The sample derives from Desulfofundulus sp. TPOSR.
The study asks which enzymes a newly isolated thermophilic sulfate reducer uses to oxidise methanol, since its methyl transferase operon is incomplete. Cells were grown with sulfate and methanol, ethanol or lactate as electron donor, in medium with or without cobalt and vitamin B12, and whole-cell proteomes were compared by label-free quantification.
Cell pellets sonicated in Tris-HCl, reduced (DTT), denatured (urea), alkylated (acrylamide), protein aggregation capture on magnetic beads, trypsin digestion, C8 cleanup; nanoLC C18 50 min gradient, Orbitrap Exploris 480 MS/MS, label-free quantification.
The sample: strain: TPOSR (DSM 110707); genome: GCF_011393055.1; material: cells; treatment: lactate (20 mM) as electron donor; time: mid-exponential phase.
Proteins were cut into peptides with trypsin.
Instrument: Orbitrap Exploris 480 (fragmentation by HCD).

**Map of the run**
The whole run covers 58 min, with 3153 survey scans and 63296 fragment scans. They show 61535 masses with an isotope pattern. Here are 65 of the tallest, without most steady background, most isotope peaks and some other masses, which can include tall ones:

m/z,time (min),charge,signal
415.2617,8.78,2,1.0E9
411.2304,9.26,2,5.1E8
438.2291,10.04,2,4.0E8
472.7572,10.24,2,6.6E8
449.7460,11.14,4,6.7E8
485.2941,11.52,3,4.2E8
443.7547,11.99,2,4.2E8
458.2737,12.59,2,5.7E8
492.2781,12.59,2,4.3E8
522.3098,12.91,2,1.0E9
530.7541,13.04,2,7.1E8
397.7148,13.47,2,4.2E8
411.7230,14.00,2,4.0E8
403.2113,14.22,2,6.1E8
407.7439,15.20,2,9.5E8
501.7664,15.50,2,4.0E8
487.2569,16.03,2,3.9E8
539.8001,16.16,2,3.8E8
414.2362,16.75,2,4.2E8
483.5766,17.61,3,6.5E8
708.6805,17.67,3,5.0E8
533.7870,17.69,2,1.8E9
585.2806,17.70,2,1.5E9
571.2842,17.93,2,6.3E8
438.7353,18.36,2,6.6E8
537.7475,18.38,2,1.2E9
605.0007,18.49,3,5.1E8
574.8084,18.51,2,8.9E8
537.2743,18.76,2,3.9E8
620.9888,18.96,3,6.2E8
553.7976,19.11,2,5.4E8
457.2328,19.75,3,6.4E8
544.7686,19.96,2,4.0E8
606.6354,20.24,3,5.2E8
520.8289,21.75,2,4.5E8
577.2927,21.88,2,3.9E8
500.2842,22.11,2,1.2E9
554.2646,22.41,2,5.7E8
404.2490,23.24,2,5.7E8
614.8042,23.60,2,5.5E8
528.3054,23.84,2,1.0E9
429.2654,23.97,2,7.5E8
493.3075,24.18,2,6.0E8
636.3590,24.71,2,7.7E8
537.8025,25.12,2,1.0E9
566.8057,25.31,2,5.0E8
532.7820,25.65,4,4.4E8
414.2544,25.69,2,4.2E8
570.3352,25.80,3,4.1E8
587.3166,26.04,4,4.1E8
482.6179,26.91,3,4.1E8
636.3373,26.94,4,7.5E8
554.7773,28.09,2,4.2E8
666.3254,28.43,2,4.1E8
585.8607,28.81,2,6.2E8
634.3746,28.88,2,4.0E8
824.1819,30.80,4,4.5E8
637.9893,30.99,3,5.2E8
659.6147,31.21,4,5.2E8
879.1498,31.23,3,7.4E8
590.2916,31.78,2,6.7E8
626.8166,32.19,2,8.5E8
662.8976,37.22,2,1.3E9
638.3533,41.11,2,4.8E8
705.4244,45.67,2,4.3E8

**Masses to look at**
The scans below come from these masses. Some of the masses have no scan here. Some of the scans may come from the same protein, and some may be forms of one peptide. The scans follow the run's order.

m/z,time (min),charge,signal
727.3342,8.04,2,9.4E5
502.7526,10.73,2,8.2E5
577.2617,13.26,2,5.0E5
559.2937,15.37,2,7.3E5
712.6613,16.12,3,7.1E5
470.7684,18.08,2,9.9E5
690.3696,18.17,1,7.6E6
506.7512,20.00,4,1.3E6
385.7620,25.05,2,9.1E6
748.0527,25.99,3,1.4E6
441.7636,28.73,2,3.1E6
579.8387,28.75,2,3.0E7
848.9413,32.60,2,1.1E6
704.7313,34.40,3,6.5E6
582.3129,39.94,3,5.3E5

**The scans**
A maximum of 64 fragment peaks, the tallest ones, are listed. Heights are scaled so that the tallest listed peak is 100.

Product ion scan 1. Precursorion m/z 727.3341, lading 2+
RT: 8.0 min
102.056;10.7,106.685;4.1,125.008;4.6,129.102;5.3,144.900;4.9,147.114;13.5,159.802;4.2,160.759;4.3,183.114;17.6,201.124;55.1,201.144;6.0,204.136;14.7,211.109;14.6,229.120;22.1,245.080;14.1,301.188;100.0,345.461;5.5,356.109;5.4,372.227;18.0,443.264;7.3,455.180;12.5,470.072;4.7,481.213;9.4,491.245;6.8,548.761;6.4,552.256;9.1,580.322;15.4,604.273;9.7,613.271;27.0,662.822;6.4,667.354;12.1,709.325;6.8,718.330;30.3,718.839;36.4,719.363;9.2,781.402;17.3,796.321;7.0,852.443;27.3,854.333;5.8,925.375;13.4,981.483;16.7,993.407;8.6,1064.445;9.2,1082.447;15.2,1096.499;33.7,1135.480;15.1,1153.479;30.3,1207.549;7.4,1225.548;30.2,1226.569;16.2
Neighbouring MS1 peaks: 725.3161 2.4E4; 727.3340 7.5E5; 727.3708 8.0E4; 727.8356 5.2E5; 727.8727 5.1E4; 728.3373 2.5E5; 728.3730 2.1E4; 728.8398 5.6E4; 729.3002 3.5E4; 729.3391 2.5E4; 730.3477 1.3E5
Best match: EVEDEANSHAAPGK
Confidence: 0.99
Runners-up: none close
Protein: DUF7744 domain-containing protein (SAMN02745219_00714, A0A1M6CPV5, Desulfofundulus thermosubterraneus)
Annotated peaks:
  102.06 a1
  129.10 y1-H2O
  147.11 y1
  201.12 a2
  204.14 y2
  211.11 b2-H2O
  229.12 b2
  245.08 internal ED
  301.19 y3
  372.23 y4
  443.26 y5
  455.18 b4-H2O
  491.25 y10^2+
  548.76 y11^2+
  580.32 y6
  604.27 y12-H2O^2+
  613.27 y12^2+
  662.82 y13^2+
  667.35 y7
  718.33 precursor-H2O^2+
  781.40 y8
  852.44 y9
  981.48 y10
  993.41 b9-H2O
  1064.45 b10-H2O
  1082.45 b10
  1096.50 y11
  1135.48 b11-H2O
  1153.48 b11
  1207.55 y12-H2O
  1225.55 y12

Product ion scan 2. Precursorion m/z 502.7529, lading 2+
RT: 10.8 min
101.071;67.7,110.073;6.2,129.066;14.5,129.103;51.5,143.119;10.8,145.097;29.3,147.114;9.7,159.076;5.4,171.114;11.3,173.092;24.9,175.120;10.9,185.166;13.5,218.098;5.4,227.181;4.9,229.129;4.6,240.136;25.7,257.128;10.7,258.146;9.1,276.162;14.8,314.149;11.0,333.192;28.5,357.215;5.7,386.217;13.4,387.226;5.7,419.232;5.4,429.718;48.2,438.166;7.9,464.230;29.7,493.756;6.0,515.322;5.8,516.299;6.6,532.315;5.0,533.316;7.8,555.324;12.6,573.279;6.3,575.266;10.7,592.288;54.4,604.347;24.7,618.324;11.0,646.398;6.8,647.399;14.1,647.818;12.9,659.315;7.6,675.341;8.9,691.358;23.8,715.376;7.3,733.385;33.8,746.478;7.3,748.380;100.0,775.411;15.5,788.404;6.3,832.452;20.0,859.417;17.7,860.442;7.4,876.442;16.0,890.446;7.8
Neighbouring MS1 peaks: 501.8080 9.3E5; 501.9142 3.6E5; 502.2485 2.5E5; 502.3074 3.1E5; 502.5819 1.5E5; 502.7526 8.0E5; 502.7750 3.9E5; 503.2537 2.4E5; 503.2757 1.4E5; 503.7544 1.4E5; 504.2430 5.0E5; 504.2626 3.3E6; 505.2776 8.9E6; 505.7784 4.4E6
Best match: GAQGVQMGTR
Confidence: 0.99
Runners-up: none close
Protein: Probable nitronate monooxygenase (SAMN02745219_01236, A0A1M6EL38, Desulfofundulus thermosubterraneus)
Annotated peaks:
  101.07 a2
  129.07 b2
  159.08 internal GT
  175.12 y1
  229.13 a3
  257.13 b3
  314.15 b4
  333.19 y3
  429.72 y8-H2O^2+
  464.23 y4
  575.27 y5-NH3
  592.29 y5
  691.36 y6
  748.38 y7
  859.42 y8-NH3
  876.44 y8

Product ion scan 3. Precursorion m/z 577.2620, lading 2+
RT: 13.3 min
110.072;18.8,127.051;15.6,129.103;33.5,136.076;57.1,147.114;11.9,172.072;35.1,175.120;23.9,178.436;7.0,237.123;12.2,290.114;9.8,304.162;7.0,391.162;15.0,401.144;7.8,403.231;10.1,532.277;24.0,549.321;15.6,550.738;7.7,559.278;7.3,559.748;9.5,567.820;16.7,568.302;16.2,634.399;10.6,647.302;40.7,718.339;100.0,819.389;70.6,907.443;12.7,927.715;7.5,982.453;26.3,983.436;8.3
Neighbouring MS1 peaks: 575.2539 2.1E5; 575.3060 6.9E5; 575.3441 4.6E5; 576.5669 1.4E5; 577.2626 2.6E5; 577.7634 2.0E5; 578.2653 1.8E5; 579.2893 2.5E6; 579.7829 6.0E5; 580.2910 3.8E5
Best match: GNYTADEVER
Confidence: 0.99
Runners-up: none close
Protein: Tetraprenyl-beta-curcumene synthase (SAMN02745219_01637, A0A1M6G5P4, Desulfofundulus thermosubterraneus)
Annotated peaks:
  136.08 imm. Y
  172.07 b2
  175.12 y1
  304.16 y2
  403.23 y3
  532.28 y4
  647.30 y5
  718.34 y6
  819.39 y7
  982.45 y8

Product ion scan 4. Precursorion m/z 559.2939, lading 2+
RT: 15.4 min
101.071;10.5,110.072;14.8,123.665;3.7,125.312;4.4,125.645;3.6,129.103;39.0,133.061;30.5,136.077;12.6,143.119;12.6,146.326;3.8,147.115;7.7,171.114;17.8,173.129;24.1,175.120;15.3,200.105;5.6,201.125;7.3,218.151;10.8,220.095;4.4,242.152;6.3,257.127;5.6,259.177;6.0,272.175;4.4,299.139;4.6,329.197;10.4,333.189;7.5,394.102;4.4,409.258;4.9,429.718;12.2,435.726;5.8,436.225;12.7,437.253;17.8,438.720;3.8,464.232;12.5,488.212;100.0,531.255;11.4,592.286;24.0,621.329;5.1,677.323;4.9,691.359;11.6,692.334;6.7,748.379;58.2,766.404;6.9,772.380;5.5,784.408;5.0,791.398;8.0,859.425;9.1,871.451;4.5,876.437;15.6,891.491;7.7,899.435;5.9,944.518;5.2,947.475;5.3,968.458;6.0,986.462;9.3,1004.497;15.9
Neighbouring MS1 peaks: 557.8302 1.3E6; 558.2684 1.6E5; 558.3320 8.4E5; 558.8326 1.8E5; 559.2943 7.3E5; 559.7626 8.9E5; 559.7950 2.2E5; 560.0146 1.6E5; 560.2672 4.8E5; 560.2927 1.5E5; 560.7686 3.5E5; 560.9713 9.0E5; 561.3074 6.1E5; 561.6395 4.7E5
Against scan 2, this peptide measures about 113.08 Da heavier. The peaks in common include scan 2's y1, y3, y4, y5, y6, y7 and y8. Moved by the same mass: that scan's b2 to 242.15 (b3 here).
Best match: LGAQGVQMGTR
Confidence: 0.99
Runners-up: none close
Protein: Probable nitronate monooxygenase (SAMN02745219_01236, A0A1M6EL38, Desulfofundulus thermosubterraneus)
Annotated peaks:
  101.07 imm. Q
  143.12 a2
  171.11 b2
  175.12 y1
  242.15 b3
  257.13 internal GAQ
  333.19 y3
  429.72 y8-H2O^2+
  438.72 y8^2+
  464.23 y4
  592.29 y5
  691.36 y6
  748.38 y7
  859.43 y8-NH3
  876.44 y8
  947.48 y9
  1004.50 y10

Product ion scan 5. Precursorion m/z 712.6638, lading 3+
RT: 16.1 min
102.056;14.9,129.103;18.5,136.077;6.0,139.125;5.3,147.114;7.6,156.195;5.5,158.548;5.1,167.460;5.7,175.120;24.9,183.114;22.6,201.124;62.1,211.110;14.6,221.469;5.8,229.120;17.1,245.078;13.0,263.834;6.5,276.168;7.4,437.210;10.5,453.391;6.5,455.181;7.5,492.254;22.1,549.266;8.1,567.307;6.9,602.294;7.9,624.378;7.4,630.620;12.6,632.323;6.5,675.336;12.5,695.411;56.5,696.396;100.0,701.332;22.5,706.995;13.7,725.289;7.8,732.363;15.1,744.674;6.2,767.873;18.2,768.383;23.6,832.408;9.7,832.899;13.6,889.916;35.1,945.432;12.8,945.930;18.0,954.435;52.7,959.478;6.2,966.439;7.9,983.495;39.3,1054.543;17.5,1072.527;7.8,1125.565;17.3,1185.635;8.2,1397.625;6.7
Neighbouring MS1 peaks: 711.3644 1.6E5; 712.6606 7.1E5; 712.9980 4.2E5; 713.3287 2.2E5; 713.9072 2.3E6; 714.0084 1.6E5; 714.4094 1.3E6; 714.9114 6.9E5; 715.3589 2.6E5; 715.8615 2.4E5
Compared with scan 1, the neutral mass is about 682.32 Da heavier. The peaks in common include scan 1's b2. Moved by the same mass, divided by the ion's charge: that scan's y3 to 983.50 (y8 here), y4 to 1054.54 (y9 here), y5 to 1125.57 (y10 here), y10^2+ to 832.41 (y15^2+ here), y11^2+ to 889.92 (y16^2+ here).
Best match: EVEDEANSHAAPGKTYFDR
Confidence: 0.99
Runners-up: none close
Protein: DUF7744 domain-containing protein (SAMN02745219_00714, A0A1M6CPV5, Desulfofundulus thermosubterraneus)
Annotated peaks:
  102.06 a1
  136.08 imm. Y
  175.12 y1
  201.12 a2
  211.11 b2-H2O
  229.12 b2
  245.08 internal ED
  437.21 y3
  455.18 b4-H2O
  492.25 y8^2+
  675.34 y12^2+
  701.33 y5
  707.00 precursor-NH3^3+
  732.36 y13^2+
  767.87 y14^2+
  832.41 y15^2+
  889.92 y16^2+
  945.43 y17-H2O^2+
  945.93 y17-NH3^2+
  954.44 y17^2+
  983.50 y8
  1054.54 y9
  1125.57 y10

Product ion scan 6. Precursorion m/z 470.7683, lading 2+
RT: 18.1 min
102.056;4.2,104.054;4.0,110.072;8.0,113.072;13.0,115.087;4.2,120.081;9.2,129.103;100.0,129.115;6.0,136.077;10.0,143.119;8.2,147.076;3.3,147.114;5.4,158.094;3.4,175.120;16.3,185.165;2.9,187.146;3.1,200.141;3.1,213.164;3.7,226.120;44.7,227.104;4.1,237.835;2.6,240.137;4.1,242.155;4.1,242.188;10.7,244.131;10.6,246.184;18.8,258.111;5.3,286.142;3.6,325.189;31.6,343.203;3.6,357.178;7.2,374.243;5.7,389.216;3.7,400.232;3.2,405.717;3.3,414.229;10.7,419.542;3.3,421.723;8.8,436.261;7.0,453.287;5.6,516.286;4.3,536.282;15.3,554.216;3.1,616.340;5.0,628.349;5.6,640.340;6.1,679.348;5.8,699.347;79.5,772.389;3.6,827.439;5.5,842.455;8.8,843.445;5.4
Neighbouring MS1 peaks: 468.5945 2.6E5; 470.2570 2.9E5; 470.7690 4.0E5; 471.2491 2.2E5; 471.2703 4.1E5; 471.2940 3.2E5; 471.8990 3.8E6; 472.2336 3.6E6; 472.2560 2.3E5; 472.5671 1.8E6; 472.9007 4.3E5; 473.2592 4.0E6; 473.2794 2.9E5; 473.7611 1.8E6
Best match: LKYFVDR
Confidence: 0.95
Runners-up: none close
Protein: Tetraprenyl-beta-curcumene synthase (SAMN02745219_01637, A0A1M6G5P4, Desulfofundulus thermosubterraneus)
Annotated peaks:
  120.08 imm. F
  129.12 imm. R
  136.08 imm. Y
  158.09 y1-NH3
  175.12 y1
  242.19 b2
  389.22 y3
  405.72 y6-NH3^2+
  414.23 y6^2+
  536.28 y4
  699.35 y5
  827.44 y6

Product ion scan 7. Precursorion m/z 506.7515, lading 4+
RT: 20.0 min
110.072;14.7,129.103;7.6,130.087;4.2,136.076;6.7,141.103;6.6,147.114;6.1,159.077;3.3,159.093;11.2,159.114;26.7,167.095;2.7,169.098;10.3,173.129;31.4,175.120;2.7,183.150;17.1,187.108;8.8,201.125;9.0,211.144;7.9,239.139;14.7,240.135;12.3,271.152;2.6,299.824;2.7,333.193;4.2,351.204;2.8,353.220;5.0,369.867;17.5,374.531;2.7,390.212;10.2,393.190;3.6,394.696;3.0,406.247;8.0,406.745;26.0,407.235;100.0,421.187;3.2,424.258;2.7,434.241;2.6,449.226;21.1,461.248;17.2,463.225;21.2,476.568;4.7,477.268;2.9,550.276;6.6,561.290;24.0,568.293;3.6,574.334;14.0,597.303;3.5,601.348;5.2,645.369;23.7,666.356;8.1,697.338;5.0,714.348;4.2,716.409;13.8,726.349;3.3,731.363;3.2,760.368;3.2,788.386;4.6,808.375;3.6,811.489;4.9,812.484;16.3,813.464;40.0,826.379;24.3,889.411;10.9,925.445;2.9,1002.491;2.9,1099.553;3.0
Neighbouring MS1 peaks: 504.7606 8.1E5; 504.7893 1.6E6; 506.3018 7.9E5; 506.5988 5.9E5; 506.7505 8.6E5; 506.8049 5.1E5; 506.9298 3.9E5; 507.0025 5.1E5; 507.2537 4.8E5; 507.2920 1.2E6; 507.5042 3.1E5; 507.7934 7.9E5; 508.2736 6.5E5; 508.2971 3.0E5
Best match: RNPHPEGHPLYEYTWK
Confidence: 0.99
Runners-up: none close
Protein: DUF7744 domain-containing protein (SAMN02745219_00714, A0A1M6CPV5, Desulfofundulus thermosubterraneus)
Annotated peaks:
  110.07 imm. H
  129.10 y1-H2O
  130.09 y1-NH3
  136.08 imm. Y
  147.11 y1
  159.09 imm. W
  271.15 b2
  333.19 y2
  394.70 b7^2+
  434.24 y3
  463.23 b8^2+
  476.57 b12^3+
  550.28 y8^2+
  568.29 b10^2+
  597.30 y4
  714.35 b12^2+
  726.35 y5
  731.36 b6
  760.37 y12^2+
  788.39 b7
  889.41 y6
  925.45 b8
  1002.49 y7
  1099.55 y8

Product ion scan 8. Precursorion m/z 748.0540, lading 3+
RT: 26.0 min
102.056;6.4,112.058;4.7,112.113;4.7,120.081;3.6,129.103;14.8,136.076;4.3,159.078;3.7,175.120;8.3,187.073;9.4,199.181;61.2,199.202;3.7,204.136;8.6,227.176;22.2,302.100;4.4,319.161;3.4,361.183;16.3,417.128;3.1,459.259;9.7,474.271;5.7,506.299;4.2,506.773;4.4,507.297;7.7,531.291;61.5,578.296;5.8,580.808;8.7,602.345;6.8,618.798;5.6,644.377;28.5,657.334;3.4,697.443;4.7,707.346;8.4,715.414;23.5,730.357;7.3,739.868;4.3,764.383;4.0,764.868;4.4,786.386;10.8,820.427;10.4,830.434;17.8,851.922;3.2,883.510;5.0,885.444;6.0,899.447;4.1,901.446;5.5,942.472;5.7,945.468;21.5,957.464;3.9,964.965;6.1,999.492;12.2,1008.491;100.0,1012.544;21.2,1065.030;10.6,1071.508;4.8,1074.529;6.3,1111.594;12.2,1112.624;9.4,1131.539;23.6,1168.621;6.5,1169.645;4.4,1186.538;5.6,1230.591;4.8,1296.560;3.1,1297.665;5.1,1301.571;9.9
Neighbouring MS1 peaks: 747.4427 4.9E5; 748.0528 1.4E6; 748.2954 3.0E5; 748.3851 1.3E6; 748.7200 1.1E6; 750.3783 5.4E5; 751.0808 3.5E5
Best match: LISQVRGEEVGEDDALGIGER
Confidence: 0.99
Runners-up: none close
Protein: DUF7744 domain-containing protein (SAMN02745219_00714, A0A1M6CPV5, Desulfofundulus thermosubterraneus)
Annotated peaks:
  102.06 imm. E
  159.08 internal GE-CO
  175.12 y1
  187.07 internal GE
  199.18 a2
  227.18 b2
  302.10 internal GED
  361.18 y3
  417.13 internal GEDD
  474.27 y4
  506.77 b9^2+
  531.29 y5
  644.38 y6
  697.44 b6
  715.41 y7
  764.38 b14^2+
  830.43 y8
  883.51 b8
  945.47 y9
  964.97 y18^2+
  999.49 y19-H2O^2+
  1008.49 y19^2+
  1012.54 b9
  1065.03 y20^2+
  1111.59 b10
  1131.54 y11
  1168.62 b11
  1230.59 y12
  1297.67 b12

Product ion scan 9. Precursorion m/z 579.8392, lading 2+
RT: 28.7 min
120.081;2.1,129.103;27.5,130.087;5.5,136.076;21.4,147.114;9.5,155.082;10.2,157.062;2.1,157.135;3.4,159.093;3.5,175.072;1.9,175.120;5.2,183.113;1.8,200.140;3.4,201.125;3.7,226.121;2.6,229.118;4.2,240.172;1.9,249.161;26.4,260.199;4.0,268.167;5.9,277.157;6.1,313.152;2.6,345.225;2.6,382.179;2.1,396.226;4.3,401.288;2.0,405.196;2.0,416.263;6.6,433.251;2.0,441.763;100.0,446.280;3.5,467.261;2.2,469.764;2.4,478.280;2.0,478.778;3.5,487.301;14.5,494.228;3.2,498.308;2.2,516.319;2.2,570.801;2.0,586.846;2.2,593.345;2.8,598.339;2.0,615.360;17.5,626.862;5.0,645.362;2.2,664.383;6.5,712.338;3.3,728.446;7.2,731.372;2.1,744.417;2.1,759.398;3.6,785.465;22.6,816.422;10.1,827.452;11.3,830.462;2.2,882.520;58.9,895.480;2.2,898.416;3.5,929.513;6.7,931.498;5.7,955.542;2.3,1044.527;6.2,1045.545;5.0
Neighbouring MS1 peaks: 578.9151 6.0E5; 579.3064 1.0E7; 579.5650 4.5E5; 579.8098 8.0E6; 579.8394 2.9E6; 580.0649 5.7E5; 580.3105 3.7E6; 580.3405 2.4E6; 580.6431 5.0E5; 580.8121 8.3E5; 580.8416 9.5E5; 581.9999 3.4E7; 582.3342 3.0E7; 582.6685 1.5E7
Best match: YLPGLQAAGIR
Confidence: 0.99
Runners-up: none close
Protein: Probable nitronate monooxygenase (SAMN02745219_01236, A0A1M6EL38, Desulfofundulus thermosubterraneus)
Annotated peaks:
  136.08 imm. Y
  155.08 internal PG
  175.12 y1
  249.16 a2
  268.17 internal LPG
  277.16 b2
  345.23 y3
  396.23 internal PGLQ
  416.26 y4
  433.25 y9-NH3^2+
  441.76 y9^2+
  467.26 internal PGLQA
  487.30 y5
  498.31 y10^2+
  598.34 y6-NH3
  615.36 y6
  728.45 y7
  785.47 y8
  882.52 y9

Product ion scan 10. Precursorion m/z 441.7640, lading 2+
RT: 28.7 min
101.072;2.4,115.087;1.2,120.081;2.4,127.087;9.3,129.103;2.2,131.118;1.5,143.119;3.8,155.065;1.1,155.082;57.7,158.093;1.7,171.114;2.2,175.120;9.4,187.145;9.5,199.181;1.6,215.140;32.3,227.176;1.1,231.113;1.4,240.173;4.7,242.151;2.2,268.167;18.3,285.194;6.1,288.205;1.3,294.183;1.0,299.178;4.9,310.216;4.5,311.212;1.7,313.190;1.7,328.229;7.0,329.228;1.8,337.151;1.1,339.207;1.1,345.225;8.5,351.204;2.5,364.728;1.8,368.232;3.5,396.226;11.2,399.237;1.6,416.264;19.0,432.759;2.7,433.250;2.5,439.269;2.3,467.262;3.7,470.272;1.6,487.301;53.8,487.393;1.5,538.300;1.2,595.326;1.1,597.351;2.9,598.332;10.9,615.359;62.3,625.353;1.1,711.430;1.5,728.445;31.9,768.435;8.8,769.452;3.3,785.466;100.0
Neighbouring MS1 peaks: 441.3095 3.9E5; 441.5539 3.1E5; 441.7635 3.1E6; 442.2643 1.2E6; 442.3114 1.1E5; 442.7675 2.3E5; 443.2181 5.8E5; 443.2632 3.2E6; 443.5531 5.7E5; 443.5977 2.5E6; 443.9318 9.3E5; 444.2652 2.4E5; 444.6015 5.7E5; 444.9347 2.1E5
Relative to scan 9, this peptide measures about 276.15 Da lighter. The two peak together, so the shorter may have broken off the longer in the ion source. Recurring here: that scan's y1, y3, y4, y5, y6, y7 and y8.
Best match: PGLQAAGIR
Confidence: 0.99
Runners-up: none close
Protein: Probable nitronate monooxygenase (SAMN02745219_01236, A0A1M6EL38, Desulfofundulus thermosubterraneus)
Annotated peaks:
  101.07 imm. Q
  127.09 a2
  143.12 internal GL-CO
  155.08 b2
  158.09 y1-NH3
  171.11 internal GL
  175.12 y1
  240.17 a3
  242.15 internal LQ
  268.17 b3
  288.21 y2
  313.19 internal LQA
  345.23 y3
  364.73 y7^2+
  368.23 a4
  396.23 b4
  399.24 y4-NH3
  416.26 y4
  432.76 precursor-H2O^2+
  433.25 precursor-NH3^2+
  439.27 a5
  467.26 b5
  470.27 y5-NH3
  487.30 y5
  538.30 b6
  595.33 b7
  598.33 y6-NH3
  615.36 y6
  728.45 y7
  768.44 y8-NH3
  785.47 y8

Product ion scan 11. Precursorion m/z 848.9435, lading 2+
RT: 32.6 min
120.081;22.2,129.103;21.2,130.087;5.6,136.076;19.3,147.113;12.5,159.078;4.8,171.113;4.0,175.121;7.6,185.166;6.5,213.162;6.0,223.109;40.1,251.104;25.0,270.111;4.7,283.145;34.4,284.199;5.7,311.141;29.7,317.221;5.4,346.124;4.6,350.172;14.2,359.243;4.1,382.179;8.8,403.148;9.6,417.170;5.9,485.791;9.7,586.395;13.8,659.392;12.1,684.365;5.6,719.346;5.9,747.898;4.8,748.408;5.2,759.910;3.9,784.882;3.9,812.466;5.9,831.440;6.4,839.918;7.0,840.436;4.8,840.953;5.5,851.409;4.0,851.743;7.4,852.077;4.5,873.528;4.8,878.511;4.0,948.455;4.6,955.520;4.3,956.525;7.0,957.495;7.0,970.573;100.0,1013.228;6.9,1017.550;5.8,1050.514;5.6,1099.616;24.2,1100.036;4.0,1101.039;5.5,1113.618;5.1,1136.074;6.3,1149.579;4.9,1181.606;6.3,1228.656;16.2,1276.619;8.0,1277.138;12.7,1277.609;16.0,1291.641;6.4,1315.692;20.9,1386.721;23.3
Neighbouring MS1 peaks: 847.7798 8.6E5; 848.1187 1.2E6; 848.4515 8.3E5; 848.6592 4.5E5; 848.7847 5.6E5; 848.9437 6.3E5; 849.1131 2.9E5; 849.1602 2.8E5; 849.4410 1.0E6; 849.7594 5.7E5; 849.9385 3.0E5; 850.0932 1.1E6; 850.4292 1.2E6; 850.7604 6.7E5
Best match: YFASEEPTINSVLAR
Confidence: 0.90
Runners-up: none close
Protein: DUF7744 domain-containing protein (SAMN02745219_00714, A0A1M6CPV5, Desulfofundulus thermosubterraneus)
Annotated peaks:
  120.08 imm. F
  136.08 imm. Y
  159.08 internal AS
  175.12 y1
  185.17 internal VL-CO
  213.16 internal VL
  283.15 a2
  284.20 internal VLA
  311.14 b2
  346.12 internal SEE
  359.24 y3
  382.18 b3
  485.79 y9^2+
  659.39 y6
  873.53 y8
  970.57 y9
  1099.62 y10
  1228.66 y11
  1315.69 y12
  1386.72 y13

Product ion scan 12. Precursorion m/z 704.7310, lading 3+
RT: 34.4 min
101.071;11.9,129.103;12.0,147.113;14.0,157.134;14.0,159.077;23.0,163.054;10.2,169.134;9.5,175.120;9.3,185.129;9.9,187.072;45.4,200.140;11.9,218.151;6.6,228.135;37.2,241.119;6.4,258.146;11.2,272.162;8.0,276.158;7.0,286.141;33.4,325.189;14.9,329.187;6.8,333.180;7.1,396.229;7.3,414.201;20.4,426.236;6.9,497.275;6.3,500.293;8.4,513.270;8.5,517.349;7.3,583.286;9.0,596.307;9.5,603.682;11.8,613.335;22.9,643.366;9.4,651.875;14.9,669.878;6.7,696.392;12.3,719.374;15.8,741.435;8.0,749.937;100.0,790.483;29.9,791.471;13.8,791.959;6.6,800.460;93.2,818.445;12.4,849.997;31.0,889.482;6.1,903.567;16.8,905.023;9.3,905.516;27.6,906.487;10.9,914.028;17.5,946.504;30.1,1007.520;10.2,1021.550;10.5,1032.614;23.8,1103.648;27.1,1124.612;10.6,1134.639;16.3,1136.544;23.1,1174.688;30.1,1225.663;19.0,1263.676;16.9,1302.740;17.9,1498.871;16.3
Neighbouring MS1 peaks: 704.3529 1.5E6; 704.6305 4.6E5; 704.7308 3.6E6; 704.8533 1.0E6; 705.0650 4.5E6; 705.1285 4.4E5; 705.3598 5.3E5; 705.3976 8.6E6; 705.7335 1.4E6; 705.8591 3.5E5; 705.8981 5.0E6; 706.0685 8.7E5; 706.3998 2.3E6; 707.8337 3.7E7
Best match: DAVQVTPVQAAEISSVLTKR
Confidence: 0.99
Runners-up: none close
Protein: DUF7744 domain-containing protein (SAMN02745219_00714, A0A1M6CPV5, Desulfofundulus thermosubterraneus)
Annotated peaks:
  101.07 imm. Q
  159.08 a2
  175.12 y1
  187.07 b2
  200.14 internal VQ-CO
  228.14 internal VQ
  258.15 a3
  286.14 b3
  325.19 internal PVQ
  396.23 internal PVQA
  414.20 b4
  426.24 internal QVTP
  513.27 b5
  517.35 y4
  596.31 b6-H2O
  643.37 y12-NH3^2+
  651.88 y12^2+
  749.94 y14^2+
  790.48 y7
  800.46 y15^2+
  850.00 y16^2+
  903.57 y8
  905.02 y17-H2O^2+
  905.52 y17-NH3^2+
  914.03 y17^2+
  1032.61 y9
  1103.65 y10
  1174.69 y11
  1302.74 y12
  1498.87 y14

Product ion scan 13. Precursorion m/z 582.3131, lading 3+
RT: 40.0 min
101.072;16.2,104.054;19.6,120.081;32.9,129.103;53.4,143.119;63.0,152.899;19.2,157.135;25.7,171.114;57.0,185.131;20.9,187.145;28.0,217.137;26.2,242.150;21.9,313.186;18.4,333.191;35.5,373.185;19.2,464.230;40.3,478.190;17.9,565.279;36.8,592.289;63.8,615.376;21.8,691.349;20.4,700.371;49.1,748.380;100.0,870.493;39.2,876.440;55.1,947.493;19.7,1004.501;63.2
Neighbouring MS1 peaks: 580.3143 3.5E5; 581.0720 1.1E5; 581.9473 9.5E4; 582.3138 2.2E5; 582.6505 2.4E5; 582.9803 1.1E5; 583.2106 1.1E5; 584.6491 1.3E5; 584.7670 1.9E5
Compared with scan 4, the neutral mass is about 627.34 Da heavier. Recurring here: scan 4's y3, y4, y5, y6, y7, y8 and y10.
Best match: GLAAALMLGAQGVQMGTR
Confidence: 0.99
Runners-up: none close
Protein: Probable nitronate monooxygenase (SAMN02745219_01236, A0A1M6EL38, Desulfofundulus thermosubterraneus)
Annotated peaks:
  101.07 imm. Q
  104.05 imm. M
  143.12 a2
  157.14 internal LA-CO
  171.11 b2
  185.13 internal LA
  242.15 b3
  313.19 b4
  333.19 y3
  464.23 y4
  592.29 y5
  691.35 y6
  748.38 y7
  876.44 y8
  1004.50 y10

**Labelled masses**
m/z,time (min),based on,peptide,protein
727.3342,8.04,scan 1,EVEDEANSHAAPGK,DUF7744 domain-containing protein (A0A1M6CPV5)
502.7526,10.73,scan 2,GAQGVQMGTR,Probable nitronate monooxygenase (A0A1M6EL38)
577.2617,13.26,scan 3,GNYTADEVER,Tetraprenyl-beta-curcumene synthase (A0A1M6G5P4)
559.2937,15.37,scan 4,LGAQGVQMGTR,Probable nitronate monooxygenase (A0A1M6EL38)
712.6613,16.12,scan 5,EVEDEANSHAAPGKTYFDR,DUF7744 domain-containing protein (A0A1M6CPV5)
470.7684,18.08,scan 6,LKYFVDR,Tetraprenyl-beta-curcumene synthase (A0A1M6G5P4)
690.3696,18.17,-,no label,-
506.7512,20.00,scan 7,RNPHPEGHPLYEYTWK,DUF7744 domain-containing protein (A0A1M6CPV5)
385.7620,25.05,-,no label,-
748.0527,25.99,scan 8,LISQVRGEEVGEDDALGIGER,DUF7744 domain-containing protein (A0A1M6CPV5)
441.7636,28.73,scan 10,PGLQAAGIR,Probable nitronate monooxygenase (A0A1M6EL38)
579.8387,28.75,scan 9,YLPGLQAAGIR,Probable nitronate monooxygenase (A0A1M6EL38)
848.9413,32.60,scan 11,YFASEEPTINSVLAR,DUF7744 domain-containing protein (A0A1M6CPV5)
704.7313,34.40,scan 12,DAVQVTPVQAAEISSVLTKR,DUF7744 domain-containing protein (A0A1M6CPV5)
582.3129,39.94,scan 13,GLAAALMLGAQGVQMGTR,Probable nitronate monooxygenase (A0A1M6EL38)

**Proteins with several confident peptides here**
- Scans 1, 5, 7, 8, 11 and 12: 6 peptides of DUF7744 domain-containing protein (SAMN02745219_00714, A0A1M6CPV5, Desulfofundulus thermosubterraneus). These scans cover residues 171-189, 261-281, 293-312, 458-473 and 534-548 of its 1073 residues.
- Scans 2, 4, 9, 10 and 13: 5 peptides of Probable nitronate monooxygenase (SAMN02745219_01236, A0A1M6EL38, Desulfofundulus thermosubterraneus). These scans cover residues 83-93 and 157-174 of its 297 residues.
- Scans 3 and 6: 2 peptides of Tetraprenyl-beta-curcumene synthase (SAMN02745219_01637, A0A1M6G5P4, Desulfofundulus thermosubterraneus). These scans cover residues 236-245 and 292-298 of its 365 residues.